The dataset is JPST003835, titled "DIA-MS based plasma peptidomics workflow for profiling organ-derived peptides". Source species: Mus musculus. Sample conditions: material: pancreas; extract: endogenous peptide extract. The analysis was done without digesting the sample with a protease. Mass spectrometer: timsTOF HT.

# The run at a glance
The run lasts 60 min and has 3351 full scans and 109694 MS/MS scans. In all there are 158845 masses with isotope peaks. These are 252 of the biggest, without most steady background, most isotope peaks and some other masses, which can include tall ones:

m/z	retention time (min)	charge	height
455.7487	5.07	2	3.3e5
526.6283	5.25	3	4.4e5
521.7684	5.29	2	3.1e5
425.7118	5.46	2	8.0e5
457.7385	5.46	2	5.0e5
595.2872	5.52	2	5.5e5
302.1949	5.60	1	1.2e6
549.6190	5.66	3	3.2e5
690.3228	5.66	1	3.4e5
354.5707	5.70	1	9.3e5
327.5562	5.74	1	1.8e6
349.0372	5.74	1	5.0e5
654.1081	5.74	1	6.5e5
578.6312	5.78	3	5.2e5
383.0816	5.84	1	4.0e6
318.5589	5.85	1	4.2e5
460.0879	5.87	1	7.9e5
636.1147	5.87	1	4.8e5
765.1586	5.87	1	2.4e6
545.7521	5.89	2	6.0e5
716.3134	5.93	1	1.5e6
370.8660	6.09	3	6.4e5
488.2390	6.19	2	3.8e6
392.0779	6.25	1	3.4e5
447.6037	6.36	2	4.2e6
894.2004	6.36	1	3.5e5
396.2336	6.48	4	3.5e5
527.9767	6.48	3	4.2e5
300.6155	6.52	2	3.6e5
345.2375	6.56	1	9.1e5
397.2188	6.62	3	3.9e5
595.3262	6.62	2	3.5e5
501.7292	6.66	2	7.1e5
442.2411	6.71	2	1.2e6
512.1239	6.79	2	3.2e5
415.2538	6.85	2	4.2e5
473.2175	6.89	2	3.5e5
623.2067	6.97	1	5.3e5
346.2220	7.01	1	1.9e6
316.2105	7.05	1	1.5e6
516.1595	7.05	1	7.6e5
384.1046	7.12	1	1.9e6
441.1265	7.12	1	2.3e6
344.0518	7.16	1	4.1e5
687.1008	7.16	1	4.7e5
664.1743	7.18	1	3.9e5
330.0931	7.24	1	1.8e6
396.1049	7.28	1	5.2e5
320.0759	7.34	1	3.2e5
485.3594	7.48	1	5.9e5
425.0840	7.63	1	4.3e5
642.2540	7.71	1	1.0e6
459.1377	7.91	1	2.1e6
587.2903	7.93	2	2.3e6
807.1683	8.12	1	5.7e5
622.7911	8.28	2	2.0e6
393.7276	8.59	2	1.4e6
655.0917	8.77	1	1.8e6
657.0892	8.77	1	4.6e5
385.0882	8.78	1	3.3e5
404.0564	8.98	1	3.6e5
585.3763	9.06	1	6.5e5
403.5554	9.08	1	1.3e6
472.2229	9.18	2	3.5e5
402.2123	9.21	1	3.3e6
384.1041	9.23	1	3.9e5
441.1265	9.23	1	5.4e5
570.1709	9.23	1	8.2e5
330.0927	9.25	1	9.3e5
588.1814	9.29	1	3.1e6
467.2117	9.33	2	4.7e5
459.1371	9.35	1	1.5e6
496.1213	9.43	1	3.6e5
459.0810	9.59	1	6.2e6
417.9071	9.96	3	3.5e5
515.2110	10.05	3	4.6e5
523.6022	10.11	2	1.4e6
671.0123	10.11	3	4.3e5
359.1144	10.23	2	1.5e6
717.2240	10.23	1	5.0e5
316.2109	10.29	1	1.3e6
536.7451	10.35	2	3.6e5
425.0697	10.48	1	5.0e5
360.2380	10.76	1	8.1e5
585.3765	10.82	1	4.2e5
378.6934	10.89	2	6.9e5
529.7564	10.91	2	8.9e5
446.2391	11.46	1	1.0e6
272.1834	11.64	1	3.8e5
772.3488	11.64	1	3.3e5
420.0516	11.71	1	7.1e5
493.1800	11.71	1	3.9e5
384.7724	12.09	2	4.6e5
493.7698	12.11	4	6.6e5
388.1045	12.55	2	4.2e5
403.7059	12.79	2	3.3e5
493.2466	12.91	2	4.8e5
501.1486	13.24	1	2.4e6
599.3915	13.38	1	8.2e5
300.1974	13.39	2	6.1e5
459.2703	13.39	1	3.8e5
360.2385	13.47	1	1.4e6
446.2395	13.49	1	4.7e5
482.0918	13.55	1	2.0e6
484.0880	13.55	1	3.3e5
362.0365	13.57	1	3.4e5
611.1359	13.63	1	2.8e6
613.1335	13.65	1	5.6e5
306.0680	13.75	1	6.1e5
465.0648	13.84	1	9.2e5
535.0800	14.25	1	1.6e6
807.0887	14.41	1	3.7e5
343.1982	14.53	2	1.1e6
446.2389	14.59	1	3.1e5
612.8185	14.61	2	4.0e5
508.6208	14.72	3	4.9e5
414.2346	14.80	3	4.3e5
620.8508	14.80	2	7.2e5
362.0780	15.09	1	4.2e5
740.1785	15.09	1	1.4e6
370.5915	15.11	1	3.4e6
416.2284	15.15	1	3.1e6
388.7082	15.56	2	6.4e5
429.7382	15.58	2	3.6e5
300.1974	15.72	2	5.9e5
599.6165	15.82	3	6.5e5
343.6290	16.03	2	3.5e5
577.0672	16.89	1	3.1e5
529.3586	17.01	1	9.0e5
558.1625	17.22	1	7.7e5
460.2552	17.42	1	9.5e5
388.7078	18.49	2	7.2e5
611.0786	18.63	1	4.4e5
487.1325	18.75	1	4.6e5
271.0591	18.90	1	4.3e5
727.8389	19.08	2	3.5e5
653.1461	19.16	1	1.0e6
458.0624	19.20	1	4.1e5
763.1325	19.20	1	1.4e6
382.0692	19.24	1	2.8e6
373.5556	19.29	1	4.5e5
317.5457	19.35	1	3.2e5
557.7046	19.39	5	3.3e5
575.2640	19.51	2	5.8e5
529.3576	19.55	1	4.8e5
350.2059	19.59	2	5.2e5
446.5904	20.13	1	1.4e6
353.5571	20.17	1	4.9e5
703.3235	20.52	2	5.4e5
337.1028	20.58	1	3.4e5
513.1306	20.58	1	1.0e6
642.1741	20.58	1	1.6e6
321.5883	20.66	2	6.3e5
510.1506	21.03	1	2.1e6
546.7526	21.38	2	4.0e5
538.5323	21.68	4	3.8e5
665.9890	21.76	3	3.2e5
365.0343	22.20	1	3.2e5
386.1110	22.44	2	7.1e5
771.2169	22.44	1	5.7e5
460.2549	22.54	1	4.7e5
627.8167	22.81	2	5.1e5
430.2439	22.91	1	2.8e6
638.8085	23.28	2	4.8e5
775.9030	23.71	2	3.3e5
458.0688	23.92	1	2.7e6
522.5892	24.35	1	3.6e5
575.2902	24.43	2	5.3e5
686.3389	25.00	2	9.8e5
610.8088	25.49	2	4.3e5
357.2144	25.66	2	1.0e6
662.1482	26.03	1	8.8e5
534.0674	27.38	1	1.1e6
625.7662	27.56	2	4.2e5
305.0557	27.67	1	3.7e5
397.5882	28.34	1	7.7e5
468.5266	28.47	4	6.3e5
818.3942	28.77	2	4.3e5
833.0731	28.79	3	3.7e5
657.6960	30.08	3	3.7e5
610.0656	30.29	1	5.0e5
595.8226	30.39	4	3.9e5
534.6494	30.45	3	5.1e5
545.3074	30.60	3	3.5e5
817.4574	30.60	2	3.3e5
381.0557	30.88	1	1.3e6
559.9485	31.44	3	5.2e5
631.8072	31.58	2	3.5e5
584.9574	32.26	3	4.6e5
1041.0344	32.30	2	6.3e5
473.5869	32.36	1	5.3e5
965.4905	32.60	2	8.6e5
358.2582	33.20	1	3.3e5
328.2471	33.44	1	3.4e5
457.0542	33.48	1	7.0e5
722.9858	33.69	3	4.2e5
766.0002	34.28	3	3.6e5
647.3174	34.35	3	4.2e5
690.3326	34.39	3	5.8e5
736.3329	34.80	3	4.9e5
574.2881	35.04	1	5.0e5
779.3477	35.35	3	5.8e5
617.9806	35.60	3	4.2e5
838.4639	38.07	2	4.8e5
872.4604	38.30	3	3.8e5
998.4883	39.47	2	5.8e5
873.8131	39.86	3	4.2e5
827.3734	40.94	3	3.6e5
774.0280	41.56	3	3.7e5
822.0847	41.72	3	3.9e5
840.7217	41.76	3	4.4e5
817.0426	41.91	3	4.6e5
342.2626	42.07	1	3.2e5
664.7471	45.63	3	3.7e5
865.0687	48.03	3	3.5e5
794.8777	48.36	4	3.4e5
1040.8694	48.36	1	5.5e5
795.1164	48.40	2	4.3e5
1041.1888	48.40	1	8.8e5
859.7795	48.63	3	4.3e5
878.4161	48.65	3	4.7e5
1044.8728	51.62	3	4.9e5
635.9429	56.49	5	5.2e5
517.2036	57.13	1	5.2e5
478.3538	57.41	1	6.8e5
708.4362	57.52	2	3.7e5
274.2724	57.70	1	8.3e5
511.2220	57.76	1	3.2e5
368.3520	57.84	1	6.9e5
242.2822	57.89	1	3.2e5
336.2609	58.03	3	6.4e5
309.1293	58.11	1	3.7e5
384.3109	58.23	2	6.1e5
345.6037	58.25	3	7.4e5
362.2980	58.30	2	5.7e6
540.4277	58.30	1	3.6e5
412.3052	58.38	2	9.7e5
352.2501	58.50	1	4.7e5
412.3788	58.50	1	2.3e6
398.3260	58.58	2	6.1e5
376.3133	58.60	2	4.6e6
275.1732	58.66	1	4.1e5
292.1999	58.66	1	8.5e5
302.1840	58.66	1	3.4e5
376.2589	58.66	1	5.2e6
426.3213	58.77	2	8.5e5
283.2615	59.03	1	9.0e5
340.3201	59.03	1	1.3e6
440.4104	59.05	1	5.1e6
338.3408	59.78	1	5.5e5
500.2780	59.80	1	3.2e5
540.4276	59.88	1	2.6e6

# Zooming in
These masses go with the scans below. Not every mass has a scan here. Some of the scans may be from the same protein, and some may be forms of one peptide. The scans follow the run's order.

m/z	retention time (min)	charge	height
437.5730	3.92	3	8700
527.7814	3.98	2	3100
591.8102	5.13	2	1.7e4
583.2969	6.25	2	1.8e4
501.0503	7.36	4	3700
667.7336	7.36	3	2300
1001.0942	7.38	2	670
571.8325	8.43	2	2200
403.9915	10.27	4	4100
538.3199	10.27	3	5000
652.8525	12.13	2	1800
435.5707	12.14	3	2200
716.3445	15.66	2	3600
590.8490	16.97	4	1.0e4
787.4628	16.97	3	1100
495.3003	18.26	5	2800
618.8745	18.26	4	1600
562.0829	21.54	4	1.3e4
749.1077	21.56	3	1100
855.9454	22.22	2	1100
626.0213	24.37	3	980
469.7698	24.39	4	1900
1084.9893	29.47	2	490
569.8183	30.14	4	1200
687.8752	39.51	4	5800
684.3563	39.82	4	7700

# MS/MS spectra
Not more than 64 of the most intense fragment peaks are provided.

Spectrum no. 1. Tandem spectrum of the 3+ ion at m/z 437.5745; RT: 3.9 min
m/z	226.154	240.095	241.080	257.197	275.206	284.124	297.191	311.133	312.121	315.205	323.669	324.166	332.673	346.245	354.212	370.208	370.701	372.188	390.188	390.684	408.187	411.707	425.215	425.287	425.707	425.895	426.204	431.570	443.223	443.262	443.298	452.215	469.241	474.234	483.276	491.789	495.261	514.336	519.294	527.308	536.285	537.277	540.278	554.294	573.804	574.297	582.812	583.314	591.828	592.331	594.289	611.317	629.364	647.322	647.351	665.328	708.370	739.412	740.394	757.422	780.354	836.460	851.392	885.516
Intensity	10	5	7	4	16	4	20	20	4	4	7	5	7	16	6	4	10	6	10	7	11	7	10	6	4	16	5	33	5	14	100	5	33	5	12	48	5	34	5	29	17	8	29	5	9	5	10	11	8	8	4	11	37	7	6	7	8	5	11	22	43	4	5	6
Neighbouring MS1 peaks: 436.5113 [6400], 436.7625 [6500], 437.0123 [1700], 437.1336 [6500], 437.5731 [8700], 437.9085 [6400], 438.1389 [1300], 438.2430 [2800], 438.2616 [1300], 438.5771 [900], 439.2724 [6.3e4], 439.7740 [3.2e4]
Putative peptide: QEAPKQDAPAKK (99%)
Source protein: Ribosome-binding protein 1 (Rrbp1, Q99PL5)
Fragment ions: 226.154 -> int. PK, 240.095 -> b2-18, 241.080 -> b2-17, 257.197 -> y2-18, 275.206 -> y2, 284.124 -> int. DAP, 297.191 -> int. APK, 311.133 -> b3-18, 312.121 -> b3-17, 332.673 -> b6-18(2+), 346.245 -> y3, 354.212 -> int. PKQ, 370.208 -> y7-18(2+), 370.701 -> y7-17(2+), 372.188 -> int. KQD, 390.188 -> b7-18(2+), 390.684 -> b7-17(2+), 408.187 -> b4-18, 425.287 -> y4-18, 425.707 -> b8-18(2+), 431.570 -> precursor-18(3+), 443.223 -> int. KQDA, 443.262 -> y8(2+), 443.298 -> y4, 469.241 -> int. PKQD, 474.234 -> b9-18(2+), 483.276 -> y9-17(2+), 491.789 -> y9(2+), 514.336 -> y5, 527.308 -> y10(2+), 536.285 -> b5-18, 540.278 -> int. PKQDA, 554.294 -> b5, 573.804 -> b11-18(2+), 574.297 -> b11-17(2+), 583.314 -> y11-17(2+), 591.828 -> y11(2+), 592.331 -> y11(2+) 13C, 629.364 -> y6, 665.328 -> b6-17, 739.412 -> y7-18, 740.394 -> y7-17, 757.422 -> y7, 780.354 -> b7-17, 851.392 -> b8-17, 885.516 -> y8

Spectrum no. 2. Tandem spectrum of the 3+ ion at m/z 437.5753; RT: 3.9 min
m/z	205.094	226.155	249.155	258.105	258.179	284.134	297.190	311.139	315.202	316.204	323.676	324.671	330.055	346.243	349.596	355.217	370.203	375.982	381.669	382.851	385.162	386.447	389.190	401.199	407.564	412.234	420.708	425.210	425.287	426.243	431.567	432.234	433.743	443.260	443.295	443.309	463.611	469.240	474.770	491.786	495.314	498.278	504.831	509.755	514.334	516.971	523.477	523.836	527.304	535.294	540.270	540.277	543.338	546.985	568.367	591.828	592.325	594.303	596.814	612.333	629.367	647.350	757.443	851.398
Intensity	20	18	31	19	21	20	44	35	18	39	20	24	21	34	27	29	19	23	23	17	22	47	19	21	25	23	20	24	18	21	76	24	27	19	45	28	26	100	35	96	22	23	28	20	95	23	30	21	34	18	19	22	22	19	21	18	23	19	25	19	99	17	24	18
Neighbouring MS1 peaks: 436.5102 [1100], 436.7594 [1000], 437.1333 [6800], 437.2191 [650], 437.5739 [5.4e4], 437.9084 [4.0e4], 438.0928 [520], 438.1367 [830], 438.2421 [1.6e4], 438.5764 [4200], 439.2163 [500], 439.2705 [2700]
Same precursor as scan 1 and at about the same time. Recurring here: scan 1's y3, y4, y5, y8(2+), y9(2+), y10(2+) and y11(2+).
Putative peptide: QEAPKQDAPAKK (99%)
Source protein: Ribosome-binding protein 1 (Rrbp1, Q99PL5)
Fragment ions: 249.155 -> y5-17(2+), 258.105 -> b2, 258.179 -> y2-17, 297.190 -> int. APK, 346.243 -> y3, 370.203 -> y7-18(2+), 425.287 -> y4-18, 431.567 -> precursor-18(3+), 443.260 -> y8(2+), 443.295 -> y4, 469.240 -> int. PKQD, 491.786 -> y9(2+), 509.755 -> b10-18(2+), 514.334 -> y5, 527.304 -> y10(2+), 540.277 -> int. PKQDA, 591.828 -> y11(2+), 592.325 -> y11(2+) 13C, 612.333 -> y6-17

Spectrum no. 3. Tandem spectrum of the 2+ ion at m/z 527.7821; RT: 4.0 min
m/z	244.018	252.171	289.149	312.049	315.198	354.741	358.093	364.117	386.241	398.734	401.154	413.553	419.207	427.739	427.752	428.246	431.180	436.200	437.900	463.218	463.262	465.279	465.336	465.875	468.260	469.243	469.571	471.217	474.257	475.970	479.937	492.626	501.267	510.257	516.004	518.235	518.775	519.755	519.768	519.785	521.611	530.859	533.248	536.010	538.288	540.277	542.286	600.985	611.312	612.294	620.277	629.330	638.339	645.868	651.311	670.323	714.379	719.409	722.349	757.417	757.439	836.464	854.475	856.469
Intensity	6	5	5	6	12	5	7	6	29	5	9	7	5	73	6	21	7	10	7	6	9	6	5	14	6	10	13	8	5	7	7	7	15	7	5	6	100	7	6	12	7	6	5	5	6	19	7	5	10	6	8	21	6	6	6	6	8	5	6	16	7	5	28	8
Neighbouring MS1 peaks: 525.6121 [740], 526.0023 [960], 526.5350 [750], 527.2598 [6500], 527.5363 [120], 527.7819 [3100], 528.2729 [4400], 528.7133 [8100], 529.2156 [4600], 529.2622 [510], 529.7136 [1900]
Putative peptide: EAPKQDAPAK (99%)
Source protein: Ribosome-binding protein 1 (Rrbp1, Q99PL5)
Fragment ions: 315.198 -> y3, 386.241 -> y4, 419.207 -> b8(2+), 427.739 -> y8(2+), 463.262 -> y9(2+), 469.243 -> int. PKQD, 501.267 -> y5, 518.775 -> precursor-18(2+), 540.277 -> int. PKQDA, 611.312 -> y6-18, 612.294 -> y6-17, 629.330 -> y6, 651.311 -> b6-18, 722.349 -> b7-18, 757.417 -> y7, 836.464 -> y8-18, 854.475 -> y8

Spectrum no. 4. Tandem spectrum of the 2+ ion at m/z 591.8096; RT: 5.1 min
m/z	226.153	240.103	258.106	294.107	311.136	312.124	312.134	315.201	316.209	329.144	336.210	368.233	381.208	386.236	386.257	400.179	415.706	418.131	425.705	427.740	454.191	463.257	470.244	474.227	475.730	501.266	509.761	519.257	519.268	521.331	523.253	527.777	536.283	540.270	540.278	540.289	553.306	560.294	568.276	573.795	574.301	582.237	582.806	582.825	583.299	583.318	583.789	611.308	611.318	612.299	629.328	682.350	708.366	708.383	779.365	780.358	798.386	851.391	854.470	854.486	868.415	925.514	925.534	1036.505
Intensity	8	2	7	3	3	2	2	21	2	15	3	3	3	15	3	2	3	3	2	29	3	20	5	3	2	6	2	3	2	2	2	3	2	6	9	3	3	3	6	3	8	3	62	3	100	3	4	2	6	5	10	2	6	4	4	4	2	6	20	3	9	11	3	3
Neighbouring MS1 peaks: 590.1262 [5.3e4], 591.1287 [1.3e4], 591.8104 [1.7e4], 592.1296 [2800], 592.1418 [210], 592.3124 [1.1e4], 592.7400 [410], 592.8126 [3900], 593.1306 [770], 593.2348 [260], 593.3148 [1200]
Compared with scan 3, this peptide measures about 128.06 Da heavier. Shared peaks include that scan's y3, y4, y5, y6, y8, y8(2+) and y9(2+).
Putative peptide: QEAPKQDAPAK (99%)
Source protein: Ribosome-binding protein 1 (Rrbp1, Q99PL5)
Fragment ions: 226.153 -> int. PK, 258.106 -> b2, 311.136 -> b3-18, 312.124 -> b3-17, 315.201 -> y3, 329.144 -> b3, 386.236 -> y4, 425.705 -> b8-18(2+), 427.740 -> y8(2+), 463.257 -> y9(2+), 474.227 -> b9-18(2+), 501.266 -> y5, 519.268 -> y10-17(2+), 527.777 -> y10(2+), 536.283 -> b5-18, 540.278 -> int. PKQDA, 582.806 -> precursor-18(2+), 583.299 -> precursor-17(2+), 611.318 -> y6-18, 612.299 -> y6-17, 629.328 -> y6, 682.350 -> b6, 779.365 -> b7-18, 780.358 -> b7-17, 851.391 -> b8-17, 854.470 -> y8, 868.415 -> b8, 925.514 -> y9, 1036.505 -> b10

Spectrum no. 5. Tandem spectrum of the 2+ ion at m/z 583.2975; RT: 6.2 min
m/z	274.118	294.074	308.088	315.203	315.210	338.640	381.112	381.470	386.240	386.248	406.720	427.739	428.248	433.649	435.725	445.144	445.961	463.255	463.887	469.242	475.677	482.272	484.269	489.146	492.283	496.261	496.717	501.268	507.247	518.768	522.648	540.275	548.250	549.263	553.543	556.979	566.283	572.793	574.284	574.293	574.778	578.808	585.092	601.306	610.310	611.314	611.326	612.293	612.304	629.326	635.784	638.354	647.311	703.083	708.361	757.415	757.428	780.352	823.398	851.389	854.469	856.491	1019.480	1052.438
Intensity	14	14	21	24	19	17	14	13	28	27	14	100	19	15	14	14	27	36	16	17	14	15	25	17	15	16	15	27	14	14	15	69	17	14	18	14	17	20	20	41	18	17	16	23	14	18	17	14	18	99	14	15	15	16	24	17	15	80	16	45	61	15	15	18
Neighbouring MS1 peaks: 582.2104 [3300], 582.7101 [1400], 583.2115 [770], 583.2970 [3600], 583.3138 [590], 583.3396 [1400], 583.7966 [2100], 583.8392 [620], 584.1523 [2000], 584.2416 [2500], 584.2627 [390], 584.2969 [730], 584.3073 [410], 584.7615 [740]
Relative to scan 4, the neutral mass is about 17.02 Da lighter. Shared peaks include that scan's y3, y4, y5, y6, y8, y8(2+) and y9(2+). Shifted by that mass: that scan's b8 to 851.389, b10 to 1019.480.
Putative peptide: (pyro)-QEAPKQDAPAK (99%)
Source protein: Ribosome-binding protein 1 (Rrbp1, Q99PL5)
Fragment ions: 315.203 -> y3, 386.240 -> y4, 427.739 -> y8(2+), 463.255 -> y9(2+), 469.242 -> int. PKQD, 501.268 -> y5, 540.275 -> int. PKQDA, 574.293 -> precursor-18(2+), 574.778 -> precursor-17(2+), 611.314 -> y6-18, 612.304 -> y6-17, 629.326 -> y6, 647.311 -> b6-18, 757.415 -> y7, 780.352 -> b7, 823.398 -> a8, 851.389 -> b8, 854.469 -> y8, 1019.480 -> b10

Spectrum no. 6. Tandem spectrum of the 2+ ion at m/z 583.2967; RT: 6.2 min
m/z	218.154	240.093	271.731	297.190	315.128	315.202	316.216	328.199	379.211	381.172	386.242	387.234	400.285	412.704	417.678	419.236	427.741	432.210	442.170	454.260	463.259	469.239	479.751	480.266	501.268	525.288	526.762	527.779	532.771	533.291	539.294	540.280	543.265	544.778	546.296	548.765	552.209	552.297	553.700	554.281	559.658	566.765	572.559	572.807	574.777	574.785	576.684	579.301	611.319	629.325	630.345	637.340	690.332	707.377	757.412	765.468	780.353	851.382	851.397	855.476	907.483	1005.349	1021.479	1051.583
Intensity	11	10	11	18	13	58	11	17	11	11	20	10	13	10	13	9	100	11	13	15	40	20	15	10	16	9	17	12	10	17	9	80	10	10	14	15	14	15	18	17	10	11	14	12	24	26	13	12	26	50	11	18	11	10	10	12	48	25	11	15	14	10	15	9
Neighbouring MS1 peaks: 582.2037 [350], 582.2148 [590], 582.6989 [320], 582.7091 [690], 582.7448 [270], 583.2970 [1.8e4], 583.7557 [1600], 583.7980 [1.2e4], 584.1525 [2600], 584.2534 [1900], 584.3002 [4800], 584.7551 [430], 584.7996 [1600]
Same precursor as scan 5 and at about the same time. Recurring here: scan 5's b8, y3, y4, y5, y6, y7, y8(2+) and y9(2+).
Putative peptide: (pyro)-QEAPKQDAPAK (99%)
Source protein: Ribosome-binding protein 1 (Rrbp1, Q99PL5)
Fragment ions: 297.190 -> y3-18, 315.128 -> int. QDA, 315.202 -> y3, 379.211 -> y7(2+), 386.242 -> y4, 427.741 -> y8(2+), 454.260 -> y9-18(2+), 463.259 -> y9(2+), 469.239 -> int. PKQD, 501.268 -> y5, 527.779 -> y10(2+), 540.280 -> int. PKQDA, 574.785 -> precursor-17(2+), 611.319 -> y6-18, 629.325 -> y6, 757.412 -> y7, 780.353 -> b7, 851.397 -> b8

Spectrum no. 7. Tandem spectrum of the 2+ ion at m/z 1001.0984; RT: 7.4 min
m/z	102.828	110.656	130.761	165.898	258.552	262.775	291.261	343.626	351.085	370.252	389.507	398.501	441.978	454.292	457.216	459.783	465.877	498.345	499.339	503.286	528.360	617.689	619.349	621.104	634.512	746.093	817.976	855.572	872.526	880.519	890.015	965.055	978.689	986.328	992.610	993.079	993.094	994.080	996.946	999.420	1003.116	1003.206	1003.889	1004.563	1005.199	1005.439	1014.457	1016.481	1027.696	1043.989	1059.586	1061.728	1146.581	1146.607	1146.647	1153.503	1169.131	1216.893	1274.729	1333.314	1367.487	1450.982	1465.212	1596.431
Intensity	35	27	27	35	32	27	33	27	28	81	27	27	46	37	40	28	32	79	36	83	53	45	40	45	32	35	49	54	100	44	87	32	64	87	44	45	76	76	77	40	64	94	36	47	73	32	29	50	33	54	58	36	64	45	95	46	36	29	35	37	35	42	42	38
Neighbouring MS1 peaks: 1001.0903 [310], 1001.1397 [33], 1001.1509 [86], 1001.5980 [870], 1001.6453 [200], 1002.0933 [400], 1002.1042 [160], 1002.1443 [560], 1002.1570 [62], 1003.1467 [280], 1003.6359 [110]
Putative peptide: VAAKKTKKSLESINSRLQ (90%)
Source protein: Large ribosomal subunit protein eL30 (Rpl30, P62889)
Fragment ions: 370.252 -> b4, 498.345 -> b5, 503.286 -> y4, 528.360 -> b10(2+), 855.572 -> b8, 880.519 -> y15(2+), 1059.586 -> y9, 1146.607 -> y10, 1274.729 -> y11

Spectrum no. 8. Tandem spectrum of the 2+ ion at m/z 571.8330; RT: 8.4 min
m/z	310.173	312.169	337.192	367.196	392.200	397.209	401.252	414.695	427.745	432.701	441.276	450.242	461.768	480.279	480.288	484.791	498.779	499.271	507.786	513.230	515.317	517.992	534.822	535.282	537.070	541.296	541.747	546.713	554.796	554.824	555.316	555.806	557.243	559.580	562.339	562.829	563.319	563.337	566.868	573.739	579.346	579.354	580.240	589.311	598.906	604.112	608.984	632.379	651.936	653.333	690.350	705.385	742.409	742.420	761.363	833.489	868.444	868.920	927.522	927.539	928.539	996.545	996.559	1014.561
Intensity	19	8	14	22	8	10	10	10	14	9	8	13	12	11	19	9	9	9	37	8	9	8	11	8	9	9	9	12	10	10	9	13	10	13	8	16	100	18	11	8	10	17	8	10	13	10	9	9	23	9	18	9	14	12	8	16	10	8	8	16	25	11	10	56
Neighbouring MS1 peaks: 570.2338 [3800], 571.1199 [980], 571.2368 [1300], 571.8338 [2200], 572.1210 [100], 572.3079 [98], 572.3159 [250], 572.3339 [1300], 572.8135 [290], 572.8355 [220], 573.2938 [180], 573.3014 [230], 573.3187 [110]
Putative peptide: KSGKYVLGYK (99%)
Source protein: Large ribosomal subunit protein eL30 (Rpl30, P62889)
Fragment ions: 310.173 -> y2, 367.196 -> y3, 401.252 -> b4, 480.279 -> y4, 498.779 -> b9(2+), 499.271 -> y9-17(2+), 507.786 -> y9(2+), 562.829 -> precursor-18(2+), 563.319 -> precursor-17(2+), 579.346 -> y5, 742.409 -> y6, 833.489 -> b8, 927.522 -> y8, 996.545 -> b9, 1014.561 -> y9

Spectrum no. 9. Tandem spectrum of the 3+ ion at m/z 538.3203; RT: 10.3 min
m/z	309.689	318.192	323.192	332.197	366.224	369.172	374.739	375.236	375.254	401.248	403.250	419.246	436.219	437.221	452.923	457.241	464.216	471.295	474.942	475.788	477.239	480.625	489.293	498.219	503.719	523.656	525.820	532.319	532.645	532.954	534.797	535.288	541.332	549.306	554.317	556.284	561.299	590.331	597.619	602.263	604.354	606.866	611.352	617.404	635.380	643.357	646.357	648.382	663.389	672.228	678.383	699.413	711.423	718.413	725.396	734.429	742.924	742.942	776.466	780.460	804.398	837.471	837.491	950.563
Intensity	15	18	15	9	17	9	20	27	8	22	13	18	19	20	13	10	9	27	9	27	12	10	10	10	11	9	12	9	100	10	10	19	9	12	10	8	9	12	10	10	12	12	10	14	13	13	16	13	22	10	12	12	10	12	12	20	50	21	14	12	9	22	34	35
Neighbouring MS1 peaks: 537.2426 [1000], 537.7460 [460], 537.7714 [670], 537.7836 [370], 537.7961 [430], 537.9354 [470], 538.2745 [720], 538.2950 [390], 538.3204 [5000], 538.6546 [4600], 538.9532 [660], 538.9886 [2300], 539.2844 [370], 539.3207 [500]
Compared with scan 8, the neutral mass is about 470.29 Da heavier. The peaks in common include that scan's b4. Shifted by that mass, divided by the ion's charge: that scan's y2 to 780.460 (y6 here), y3 to 837.491 (y7 here), y4 to 950.563 (y8 here), y9(2+) to 742.924 (y13(2+) here).
Putative peptide: KSGKYVLGYKQTLK (99%)
Source protein: Large ribosomal subunit protein eL30 (Rpl30, P62889)
Fragment ions: 323.192 -> b6-18(2+), 332.197 -> b6(2+), 401.248 -> b4, 419.246 -> y7(2+), 436.219 -> int. SGKY, 471.295 -> y4-18, 475.788 -> y8(2+), 532.319 -> precursor-18(3+), 532.645 -> precursor-17(3+), 554.317 -> b10-17(2+), 617.404 -> y5, 646.357 -> b6-17, 663.389 -> b6, 699.413 -> y12(2+), 725.396 -> b13-17(2+), 742.924 -> y13(2+), 776.466 -> b7, 780.460 -> y6, 837.491 -> y7, 950.563 -> y8

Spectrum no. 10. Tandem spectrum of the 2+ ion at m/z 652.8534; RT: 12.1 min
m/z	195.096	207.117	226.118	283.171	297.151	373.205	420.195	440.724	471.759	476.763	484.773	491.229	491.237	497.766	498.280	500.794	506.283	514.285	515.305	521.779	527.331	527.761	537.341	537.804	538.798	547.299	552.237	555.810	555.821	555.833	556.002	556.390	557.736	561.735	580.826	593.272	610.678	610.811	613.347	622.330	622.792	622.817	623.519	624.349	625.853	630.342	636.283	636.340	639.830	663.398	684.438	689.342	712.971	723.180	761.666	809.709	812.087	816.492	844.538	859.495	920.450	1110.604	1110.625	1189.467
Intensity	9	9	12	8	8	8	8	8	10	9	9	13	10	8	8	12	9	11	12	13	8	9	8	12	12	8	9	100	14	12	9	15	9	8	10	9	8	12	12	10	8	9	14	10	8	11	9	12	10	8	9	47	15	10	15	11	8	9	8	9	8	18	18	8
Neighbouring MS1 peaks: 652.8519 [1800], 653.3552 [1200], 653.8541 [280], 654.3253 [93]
Putative peptide: GHPQAPTPKLSTA (99%)
Source protein: Inositol-3-phosphate synthase 1 (Isyna1, Q9JHU9)
Fragment ions: 373.205 -> y4-18, 420.195 -> b4, 491.237 -> b5, 498.280 -> y10-18(2+), 514.285 -> b10(2+), 537.341 -> int. PTPKL, 547.299 -> y11-17(2+), 555.810 -> y11(2+), 624.349 -> y12(2+), 689.342 -> b7, 1110.625 -> y11

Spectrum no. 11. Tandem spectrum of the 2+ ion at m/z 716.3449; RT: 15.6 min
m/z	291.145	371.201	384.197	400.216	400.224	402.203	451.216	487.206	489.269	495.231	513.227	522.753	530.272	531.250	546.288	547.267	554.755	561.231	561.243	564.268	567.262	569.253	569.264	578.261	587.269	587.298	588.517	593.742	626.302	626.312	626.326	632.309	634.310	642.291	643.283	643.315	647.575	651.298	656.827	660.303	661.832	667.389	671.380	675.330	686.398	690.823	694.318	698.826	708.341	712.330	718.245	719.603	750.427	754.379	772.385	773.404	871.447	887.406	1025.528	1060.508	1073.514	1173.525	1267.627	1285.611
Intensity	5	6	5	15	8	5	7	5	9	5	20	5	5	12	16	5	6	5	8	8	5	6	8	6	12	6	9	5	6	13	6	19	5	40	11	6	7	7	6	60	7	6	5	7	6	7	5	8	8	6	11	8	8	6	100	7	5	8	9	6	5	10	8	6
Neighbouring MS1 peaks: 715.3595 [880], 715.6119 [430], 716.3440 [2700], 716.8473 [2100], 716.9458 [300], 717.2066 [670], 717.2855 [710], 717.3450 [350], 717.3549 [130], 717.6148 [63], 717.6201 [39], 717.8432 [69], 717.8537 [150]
Putative peptide: EMKDGVPEGTQLQ (99%)
Source protein: Y-box-binding protein 3 (Ybx3, Q9JKB3)
Fragment ions: 400.216 -> int. KDGV, 489.269 -> y4, 546.288 -> y5, 561.231 -> b5, 578.261 -> b11-17(2+), 626.312 -> int. PEGTQL, 632.309 -> a6, 634.310 -> b12-18(2+), 642.291 -> b6-18, 643.283 -> b6-17, 643.315 -> b12(2+), 660.303 -> b6, 675.330 -> y6, 754.379 -> y7-18, 772.385 -> y7, 871.447 -> y8, 1285.611 -> b12

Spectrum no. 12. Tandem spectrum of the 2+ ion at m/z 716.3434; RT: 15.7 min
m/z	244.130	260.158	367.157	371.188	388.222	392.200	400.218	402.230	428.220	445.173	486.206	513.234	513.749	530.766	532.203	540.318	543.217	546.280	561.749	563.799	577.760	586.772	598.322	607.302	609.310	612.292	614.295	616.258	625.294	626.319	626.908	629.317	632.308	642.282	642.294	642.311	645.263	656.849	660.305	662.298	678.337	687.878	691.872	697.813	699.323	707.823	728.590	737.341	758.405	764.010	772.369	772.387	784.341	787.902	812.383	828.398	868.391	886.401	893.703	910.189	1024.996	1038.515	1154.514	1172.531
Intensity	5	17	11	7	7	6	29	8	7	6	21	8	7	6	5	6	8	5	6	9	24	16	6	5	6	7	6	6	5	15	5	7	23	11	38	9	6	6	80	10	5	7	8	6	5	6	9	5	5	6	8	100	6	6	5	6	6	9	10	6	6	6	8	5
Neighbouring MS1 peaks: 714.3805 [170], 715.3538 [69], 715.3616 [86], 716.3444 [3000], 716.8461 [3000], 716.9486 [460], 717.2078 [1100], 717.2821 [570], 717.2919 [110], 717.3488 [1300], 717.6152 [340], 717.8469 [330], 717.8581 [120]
Putative peptide: EMKDGVPEGTQLQ (90%)
Source protein: Y-box-binding protein 3 (Ybx3, Q9JKB3)
Fragment ions: 244.130 -> int. KD, 260.158 -> y2, 388.222 -> y3, 400.218 -> int. KDGV, 486.206 -> b4-18, 513.234 -> int. PEGTQ, 577.760 -> b11-18(2+), 586.772 -> b11(2+), 626.319 -> int. PEGTQL, 632.308 -> a6, 642.294 -> b6-18, 660.305 -> b6, 772.387 -> y7, 868.391 -> b8-18, 886.401 -> b8, 1154.514 -> b11-18, 1172.531 -> b11

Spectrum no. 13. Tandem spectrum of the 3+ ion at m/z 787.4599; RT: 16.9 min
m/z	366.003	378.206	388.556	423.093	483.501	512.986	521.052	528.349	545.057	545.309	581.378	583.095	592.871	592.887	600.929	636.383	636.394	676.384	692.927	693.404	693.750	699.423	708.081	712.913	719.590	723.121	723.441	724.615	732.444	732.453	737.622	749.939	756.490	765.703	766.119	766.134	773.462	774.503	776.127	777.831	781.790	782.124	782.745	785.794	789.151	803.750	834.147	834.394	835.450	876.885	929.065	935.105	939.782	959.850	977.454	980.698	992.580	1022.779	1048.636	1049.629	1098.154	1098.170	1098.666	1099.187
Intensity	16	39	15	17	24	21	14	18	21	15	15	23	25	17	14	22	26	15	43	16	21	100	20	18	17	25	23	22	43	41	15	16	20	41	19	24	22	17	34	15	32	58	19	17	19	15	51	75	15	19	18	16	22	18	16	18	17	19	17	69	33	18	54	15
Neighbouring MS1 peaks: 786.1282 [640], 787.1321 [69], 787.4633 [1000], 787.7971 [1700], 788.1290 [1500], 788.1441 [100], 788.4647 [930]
Putative peptide: VAAKKTKKSLESINSRLQLVM(ox) (90%)
Source protein: Large ribosomal subunit protein eL30 (Rpl30, P62889)
Fragment ions: 378.206 -> y3, 528.349 -> b10(2+), 545.309 -> y9(2+), 581.378 -> b6-18, 592.871 -> b11(2+), 636.383 -> b12(2+), 692.927 -> b13(2+), 749.939 -> b14(2+), 781.790 -> precursor-17(3+), 782.124 -> precursor-17(3+) 13C, 1048.636 -> b19(2+), 1098.170 -> b20(2+)

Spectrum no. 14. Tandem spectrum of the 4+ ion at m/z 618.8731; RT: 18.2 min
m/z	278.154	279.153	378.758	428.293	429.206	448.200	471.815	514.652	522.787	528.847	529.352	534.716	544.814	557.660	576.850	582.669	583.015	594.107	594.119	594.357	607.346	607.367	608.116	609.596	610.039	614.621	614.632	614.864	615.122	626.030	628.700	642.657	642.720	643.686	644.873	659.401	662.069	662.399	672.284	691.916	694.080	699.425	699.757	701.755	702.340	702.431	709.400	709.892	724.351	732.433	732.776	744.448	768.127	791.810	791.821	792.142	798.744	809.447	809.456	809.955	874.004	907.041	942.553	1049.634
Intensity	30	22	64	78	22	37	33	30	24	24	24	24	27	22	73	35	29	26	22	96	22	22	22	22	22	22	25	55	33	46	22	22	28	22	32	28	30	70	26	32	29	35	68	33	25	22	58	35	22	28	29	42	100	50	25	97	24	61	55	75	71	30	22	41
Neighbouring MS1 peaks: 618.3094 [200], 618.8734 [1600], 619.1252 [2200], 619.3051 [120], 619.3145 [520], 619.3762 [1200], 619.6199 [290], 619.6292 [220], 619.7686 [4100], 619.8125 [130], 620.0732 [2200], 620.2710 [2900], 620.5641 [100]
Putative peptide: VAAKKTKKSLESINSRLQLVMK (99%)
Source protein: Large ribosomal subunit protein eL30 (Rpl30, P62889)
Fragment ions: 278.154 -> y2, 428.293 -> b8(2+), 471.815 -> b9(2+), 544.814 -> y9(2+), 582.669 -> y15(3+), 594.107 -> y21(4+), 614.621 -> precursor-17(4+), 644.873 -> y11(2+), 699.425 -> b19(3+), 699.757 -> b19(3+) 13C, 701.755 -> y18(3+), 709.400 -> y12(2+), 732.433 -> b20(3+), 744.448 -> y19(3+), 768.127 -> y20(3+), 791.810 -> y21(3+), 792.142 -> y21(3+) 13C, 809.456 -> y14(2+), 809.955 -> y14(2+) 13C

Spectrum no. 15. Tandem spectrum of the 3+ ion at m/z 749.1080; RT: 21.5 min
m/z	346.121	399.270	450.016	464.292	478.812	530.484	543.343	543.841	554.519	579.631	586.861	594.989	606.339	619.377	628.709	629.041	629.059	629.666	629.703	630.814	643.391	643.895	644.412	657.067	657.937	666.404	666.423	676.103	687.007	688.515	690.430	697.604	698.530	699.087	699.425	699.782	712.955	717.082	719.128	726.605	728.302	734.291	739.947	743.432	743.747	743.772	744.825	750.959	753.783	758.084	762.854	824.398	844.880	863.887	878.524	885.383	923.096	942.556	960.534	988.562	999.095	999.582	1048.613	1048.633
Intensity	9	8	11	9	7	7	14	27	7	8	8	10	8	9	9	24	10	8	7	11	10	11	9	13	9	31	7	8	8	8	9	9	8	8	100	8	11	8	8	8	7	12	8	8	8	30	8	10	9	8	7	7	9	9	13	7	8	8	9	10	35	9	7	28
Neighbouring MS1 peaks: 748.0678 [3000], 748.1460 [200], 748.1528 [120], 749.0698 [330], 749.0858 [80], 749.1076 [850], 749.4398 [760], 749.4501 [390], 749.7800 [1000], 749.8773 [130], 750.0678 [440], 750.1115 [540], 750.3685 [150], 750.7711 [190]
Putative peptide: AAKKTKKSLESINSRLQLVM (90%)
Source protein: Large ribosomal subunit protein eL30 (Rpl30, P62889)
Fragment ions: 399.270 -> b4, 478.812 -> b9(2+), 543.343 -> b10(2+), 586.861 -> b11(2+), 643.391 -> b12(2+), 643.895 -> b12(2+) 13C, 743.432 -> precursor-17(3+), 878.524 -> b16(2+), 942.556 -> b17(2+), 960.534 -> y8, 999.095 -> b18(2+), 1048.633 -> b19(2+)

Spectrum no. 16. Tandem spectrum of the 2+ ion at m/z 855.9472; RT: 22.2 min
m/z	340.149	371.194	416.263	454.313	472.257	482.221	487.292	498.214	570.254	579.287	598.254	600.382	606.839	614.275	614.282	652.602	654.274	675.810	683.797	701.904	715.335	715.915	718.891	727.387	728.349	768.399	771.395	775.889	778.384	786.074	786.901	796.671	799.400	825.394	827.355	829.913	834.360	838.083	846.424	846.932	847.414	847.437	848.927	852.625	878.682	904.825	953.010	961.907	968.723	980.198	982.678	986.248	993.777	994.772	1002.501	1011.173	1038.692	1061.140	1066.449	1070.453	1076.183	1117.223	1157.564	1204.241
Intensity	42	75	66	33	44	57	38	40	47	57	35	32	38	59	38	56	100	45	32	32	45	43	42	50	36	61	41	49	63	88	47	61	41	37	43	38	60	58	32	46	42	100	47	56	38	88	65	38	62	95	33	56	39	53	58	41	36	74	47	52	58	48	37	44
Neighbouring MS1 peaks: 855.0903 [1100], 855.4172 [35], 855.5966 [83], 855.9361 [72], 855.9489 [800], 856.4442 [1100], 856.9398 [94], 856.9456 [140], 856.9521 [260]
Putative peptide: EQLENGPNTQLARLQ (50%); anything else (50%)
Source protein: Ribosome-binding protein 1 (Rrbp1, Q99PL5), if the peptide is right
Fragment ions: 371.194 -> b3, 416.263 -> y3, 454.313 -> int. LARL, 482.221 -> b4-18, 487.292 -> y4, 600.382 -> y5, 614.275 -> b5, 654.274 -> b6-17, 718.891 -> y13-17(2+), 727.387 -> y13(2+), 846.932 -> precursor-18(2+), 847.437 -> precursor-17(2+)

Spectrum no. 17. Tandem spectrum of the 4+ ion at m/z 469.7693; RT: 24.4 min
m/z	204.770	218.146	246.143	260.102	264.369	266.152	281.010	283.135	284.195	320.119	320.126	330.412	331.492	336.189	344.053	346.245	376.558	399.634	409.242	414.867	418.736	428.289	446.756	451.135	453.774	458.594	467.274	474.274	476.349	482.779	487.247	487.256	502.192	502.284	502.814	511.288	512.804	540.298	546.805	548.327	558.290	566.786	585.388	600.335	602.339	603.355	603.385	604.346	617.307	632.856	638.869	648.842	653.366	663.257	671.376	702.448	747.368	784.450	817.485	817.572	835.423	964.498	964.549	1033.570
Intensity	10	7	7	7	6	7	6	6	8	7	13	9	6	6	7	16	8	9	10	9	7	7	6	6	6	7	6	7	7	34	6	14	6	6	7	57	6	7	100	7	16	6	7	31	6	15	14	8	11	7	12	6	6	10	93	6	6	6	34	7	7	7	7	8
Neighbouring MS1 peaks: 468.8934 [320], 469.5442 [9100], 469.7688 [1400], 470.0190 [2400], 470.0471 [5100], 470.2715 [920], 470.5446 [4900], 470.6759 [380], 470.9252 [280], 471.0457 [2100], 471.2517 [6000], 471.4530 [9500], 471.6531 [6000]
Putative peptide: SGDKVLALAGFDVEKAKK (99%)
Source protein: Protein LZIC (Lzic, Q8K3C3)
Fragment ions: 284.195 -> int. VLA, 320.126 -> int. GFD, 336.189 -> b7(2+), 346.245 -> y3, 409.242 -> y7(2+), 482.779 -> y8(2+), 487.247 -> b5, 502.284 -> y9-18(2+), 511.288 -> y9(2+), 546.805 -> y10(2+), 600.335 -> b6, 603.355 -> y11(2+), 603.385 -> y5, 638.869 -> y12(2+), 653.366 -> b7-18, 671.376 -> b7, 702.448 -> y6, 784.450 -> b8, 817.485 -> y7, 964.549 -> y8

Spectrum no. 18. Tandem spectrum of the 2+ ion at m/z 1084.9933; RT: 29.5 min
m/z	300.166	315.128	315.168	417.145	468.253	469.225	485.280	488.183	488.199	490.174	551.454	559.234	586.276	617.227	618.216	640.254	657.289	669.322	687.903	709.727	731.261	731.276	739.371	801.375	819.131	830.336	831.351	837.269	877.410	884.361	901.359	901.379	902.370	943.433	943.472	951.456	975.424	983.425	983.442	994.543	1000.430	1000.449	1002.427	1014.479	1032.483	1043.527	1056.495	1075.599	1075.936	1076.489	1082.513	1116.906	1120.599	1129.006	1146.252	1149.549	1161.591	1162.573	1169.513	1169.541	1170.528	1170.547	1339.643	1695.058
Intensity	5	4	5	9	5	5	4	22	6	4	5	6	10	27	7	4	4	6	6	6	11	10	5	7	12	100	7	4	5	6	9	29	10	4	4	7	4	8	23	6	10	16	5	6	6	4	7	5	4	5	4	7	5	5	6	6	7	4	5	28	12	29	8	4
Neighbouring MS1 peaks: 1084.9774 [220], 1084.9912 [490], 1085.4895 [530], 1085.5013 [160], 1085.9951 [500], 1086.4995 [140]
Putative peptide: (ac)-MQDAENVAVPEAAEERAEPA (90%)
Source protein: Eukaryotic translation initiation factor 3 subunit B (Eif3b, Q8JZQ9)
Fragment ions: 315.128 -> int. QDA, 417.145 -> b3, 488.183 -> b4, 617.227 -> b5, 731.261 -> b6, 801.375 -> y7, 830.336 -> b7, 884.361 -> b8-17, 901.379 -> b8, 943.433 -> y9, 983.425 -> b9-17, 1000.449 -> b9, 1076.489 -> precursor-17(2+), 1169.541 -> y11, 1170.547 -> y11 13C, 1339.643 -> y13

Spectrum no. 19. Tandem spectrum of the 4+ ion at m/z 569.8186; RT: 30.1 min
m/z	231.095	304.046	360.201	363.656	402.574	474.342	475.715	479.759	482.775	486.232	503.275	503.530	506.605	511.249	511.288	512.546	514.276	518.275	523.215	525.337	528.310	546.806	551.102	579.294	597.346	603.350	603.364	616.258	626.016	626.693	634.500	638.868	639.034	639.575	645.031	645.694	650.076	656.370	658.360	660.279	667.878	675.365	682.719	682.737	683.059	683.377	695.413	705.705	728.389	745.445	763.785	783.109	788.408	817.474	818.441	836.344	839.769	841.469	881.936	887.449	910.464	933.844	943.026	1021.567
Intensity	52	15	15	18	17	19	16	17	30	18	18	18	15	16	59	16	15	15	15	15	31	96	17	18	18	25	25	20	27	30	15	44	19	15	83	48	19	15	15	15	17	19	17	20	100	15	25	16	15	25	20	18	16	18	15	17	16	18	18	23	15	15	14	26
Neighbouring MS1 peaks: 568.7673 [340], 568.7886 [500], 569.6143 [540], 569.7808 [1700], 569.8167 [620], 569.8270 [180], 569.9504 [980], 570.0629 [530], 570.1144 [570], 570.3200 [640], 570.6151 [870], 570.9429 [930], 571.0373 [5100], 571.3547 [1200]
Compared with scan 17, this peptide measures about 400.20 Da heavier. Shared peaks include scan 17's y7, y8(2+), y9(2+), y10(2+), y11(2+) and y12(2+). Moved by the same mass: that scan's b5 to 887.449 (b9 here).
Putative peptide: TELGSGDKVLALAGFDVEKAKK (99%)
Source protein: Protein LZIC (Lzic, Q8K3C3)
Fragment ions: 231.095 -> b2, 402.574 -> y11(3+), 474.342 -> y4, 482.775 -> y8(2+), 511.288 -> y9(2+), 546.806 -> y10(2+), 603.350 -> y11(2+), 626.016 -> y18(3+), 638.868 -> y12(2+), 645.031 -> y19(3+), 660.279 -> b7, 682.719 -> y20(3+), 695.413 -> y13(2+), 817.474 -> y7, 887.449 -> b9, 1021.567 -> y9

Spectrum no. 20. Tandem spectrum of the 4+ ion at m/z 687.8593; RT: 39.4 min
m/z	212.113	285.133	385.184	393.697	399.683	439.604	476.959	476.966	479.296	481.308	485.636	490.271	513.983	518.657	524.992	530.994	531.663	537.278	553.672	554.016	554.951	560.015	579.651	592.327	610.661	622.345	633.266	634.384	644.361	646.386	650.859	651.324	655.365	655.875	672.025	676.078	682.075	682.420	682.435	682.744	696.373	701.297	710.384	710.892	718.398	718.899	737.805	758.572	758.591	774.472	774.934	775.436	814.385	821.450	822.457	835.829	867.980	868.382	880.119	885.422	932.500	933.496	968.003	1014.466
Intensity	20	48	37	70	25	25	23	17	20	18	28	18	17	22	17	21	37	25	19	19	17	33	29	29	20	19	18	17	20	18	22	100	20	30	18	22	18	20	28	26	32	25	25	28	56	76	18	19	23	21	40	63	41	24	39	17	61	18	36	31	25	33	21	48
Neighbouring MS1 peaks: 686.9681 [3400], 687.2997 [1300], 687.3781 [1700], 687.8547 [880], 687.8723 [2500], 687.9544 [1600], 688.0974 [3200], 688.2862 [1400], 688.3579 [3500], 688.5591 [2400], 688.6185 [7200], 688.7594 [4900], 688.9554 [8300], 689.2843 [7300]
Putative peptide: ISAHQNYAEWLQEFKEKGSELLK (90%)
Source protein: Ribosome-binding protein 1 (Rrbp1, Q99PL5)
Fragment ions: 537.278 -> b5, 646.386 -> y6, 651.324 -> b6, 718.398 -> y12(2+), 718.899 -> y12(2+) 13C, 774.472 -> y7, 774.934 -> y13(2+), 775.436 -> y13(2+) 13C, 814.385 -> b7, 867.980 -> y14(2+), 868.382 -> b8-17, 885.422 -> b8, 932.500 -> y15(2+), 968.003 -> y16(2+), 1014.466 -> b9

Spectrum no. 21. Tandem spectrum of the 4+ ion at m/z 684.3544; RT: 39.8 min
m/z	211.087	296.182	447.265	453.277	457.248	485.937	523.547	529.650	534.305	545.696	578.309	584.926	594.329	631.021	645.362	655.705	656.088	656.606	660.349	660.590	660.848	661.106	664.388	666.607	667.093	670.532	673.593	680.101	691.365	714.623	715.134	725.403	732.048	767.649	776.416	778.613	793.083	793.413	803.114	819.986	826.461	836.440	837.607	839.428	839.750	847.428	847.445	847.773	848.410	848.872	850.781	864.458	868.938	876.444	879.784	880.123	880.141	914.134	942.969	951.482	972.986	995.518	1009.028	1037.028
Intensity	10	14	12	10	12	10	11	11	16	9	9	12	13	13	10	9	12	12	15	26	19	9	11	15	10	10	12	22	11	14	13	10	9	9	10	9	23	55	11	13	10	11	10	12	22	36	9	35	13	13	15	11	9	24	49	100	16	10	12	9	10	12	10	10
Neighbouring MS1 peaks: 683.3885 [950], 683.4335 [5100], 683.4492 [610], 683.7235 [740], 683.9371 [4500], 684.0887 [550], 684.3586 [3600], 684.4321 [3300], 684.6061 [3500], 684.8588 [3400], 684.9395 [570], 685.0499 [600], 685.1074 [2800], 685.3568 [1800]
Putative peptide: ERRERPQDRPEDLDVPPALADFI (60%); anything else (40%)
Source protein: Exosome complex component 10 (Exosc10, P56960), if the peptide is right
Fragment ions: 578.309 -> y5, 660.848 -> b10(2+), 680.101 -> precursor-17(4+), 839.428 -> b13(2+), 995.518 -> y18-18(2+)

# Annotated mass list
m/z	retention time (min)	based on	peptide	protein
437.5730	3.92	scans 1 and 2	QEAPKQDAPAKK	Rrbp1
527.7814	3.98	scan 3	EAPKQDAPAK	Rrbp1
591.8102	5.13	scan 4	QEAPKQDAPAK	Rrbp1
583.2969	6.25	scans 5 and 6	(pyro)-QEAPKQDAPAK	Rrbp1
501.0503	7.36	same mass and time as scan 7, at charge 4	VAAKKTKKSLESINSRLQ	Rpl30
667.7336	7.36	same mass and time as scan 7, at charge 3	VAAKKTKKSLESINSRLQ	Rpl30
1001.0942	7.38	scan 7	VAAKKTKKSLESINSRLQ	Rpl30
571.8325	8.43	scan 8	KSGKYVLGYK	Rpl30
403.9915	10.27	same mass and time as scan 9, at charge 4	KSGKYVLGYKQTLK	Rpl30
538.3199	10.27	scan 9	KSGKYVLGYKQTLK	Rpl30
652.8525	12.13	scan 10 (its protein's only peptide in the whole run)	GHPQAPTPKLSTA	Isyna1 (rests on one peptide)
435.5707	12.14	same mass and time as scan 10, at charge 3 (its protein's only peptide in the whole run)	GHPQAPTPKLSTA	Isyna1 (rests on one peptide)
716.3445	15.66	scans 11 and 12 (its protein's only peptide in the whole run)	EMKDGVPEGTQLQ	Ybx3 (rests on one peptide)
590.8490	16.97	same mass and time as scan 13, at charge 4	VAAKKTKKSLESINSRLQLVM(ox)	Rpl30
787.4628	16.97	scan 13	VAAKKTKKSLESINSRLQLVM(ox)	Rpl30
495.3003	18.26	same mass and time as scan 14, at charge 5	VAAKKTKKSLESINSRLQLVMK	Rpl30
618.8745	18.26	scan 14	VAAKKTKKSLESINSRLQLVMK	Rpl30
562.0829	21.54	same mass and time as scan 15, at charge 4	AAKKTKKSLESINSRLQLVM	Rpl30
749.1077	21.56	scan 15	AAKKTKKSLESINSRLQLVM	Rpl30
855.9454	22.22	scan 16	EQLENGPNTQLARLQ (uncertain)	Rrbp1, if the peptide is right
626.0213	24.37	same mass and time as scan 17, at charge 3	SGDKVLALAGFDVEKAKK	Lzic
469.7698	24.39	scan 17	SGDKVLALAGFDVEKAKK	Lzic
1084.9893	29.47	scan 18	(ac)-MQDAENVAVPEAAEERAEPA	Eif3b
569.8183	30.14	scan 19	TELGSGDKVLALAGFDVEKAKK	Lzic
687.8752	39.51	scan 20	ISAHQNYAEWLQEFKEKGSELLK	Rrbp1
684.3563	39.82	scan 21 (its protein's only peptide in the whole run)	ERRERPQDRPEDLDVPPALADFI (uncertain)	Exosc10, if the peptide is right (rests on one peptide)

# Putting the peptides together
- Scans 1, 2, 3, 4, 5, 6 and 20: 4 peptides of Ribosome-binding protein 1 (Rrbp1, Q99PL5). These scans cover residues 819-830 and 1276-1298 of its 1605 residues. Scan 16 may belong here too.
- Scans 7, 8, 9, 13, 14 and 15: 6 peptides of Large ribosomal subunit protein eL30 (Rpl30, P62889). These scans cover residues 2-36 of its 115 residues.
- Scans 17 and 19: 2 peptides of Protein LZIC (Lzic, Q8K3C3). These scans cover residues 169-190 of its 190 residues.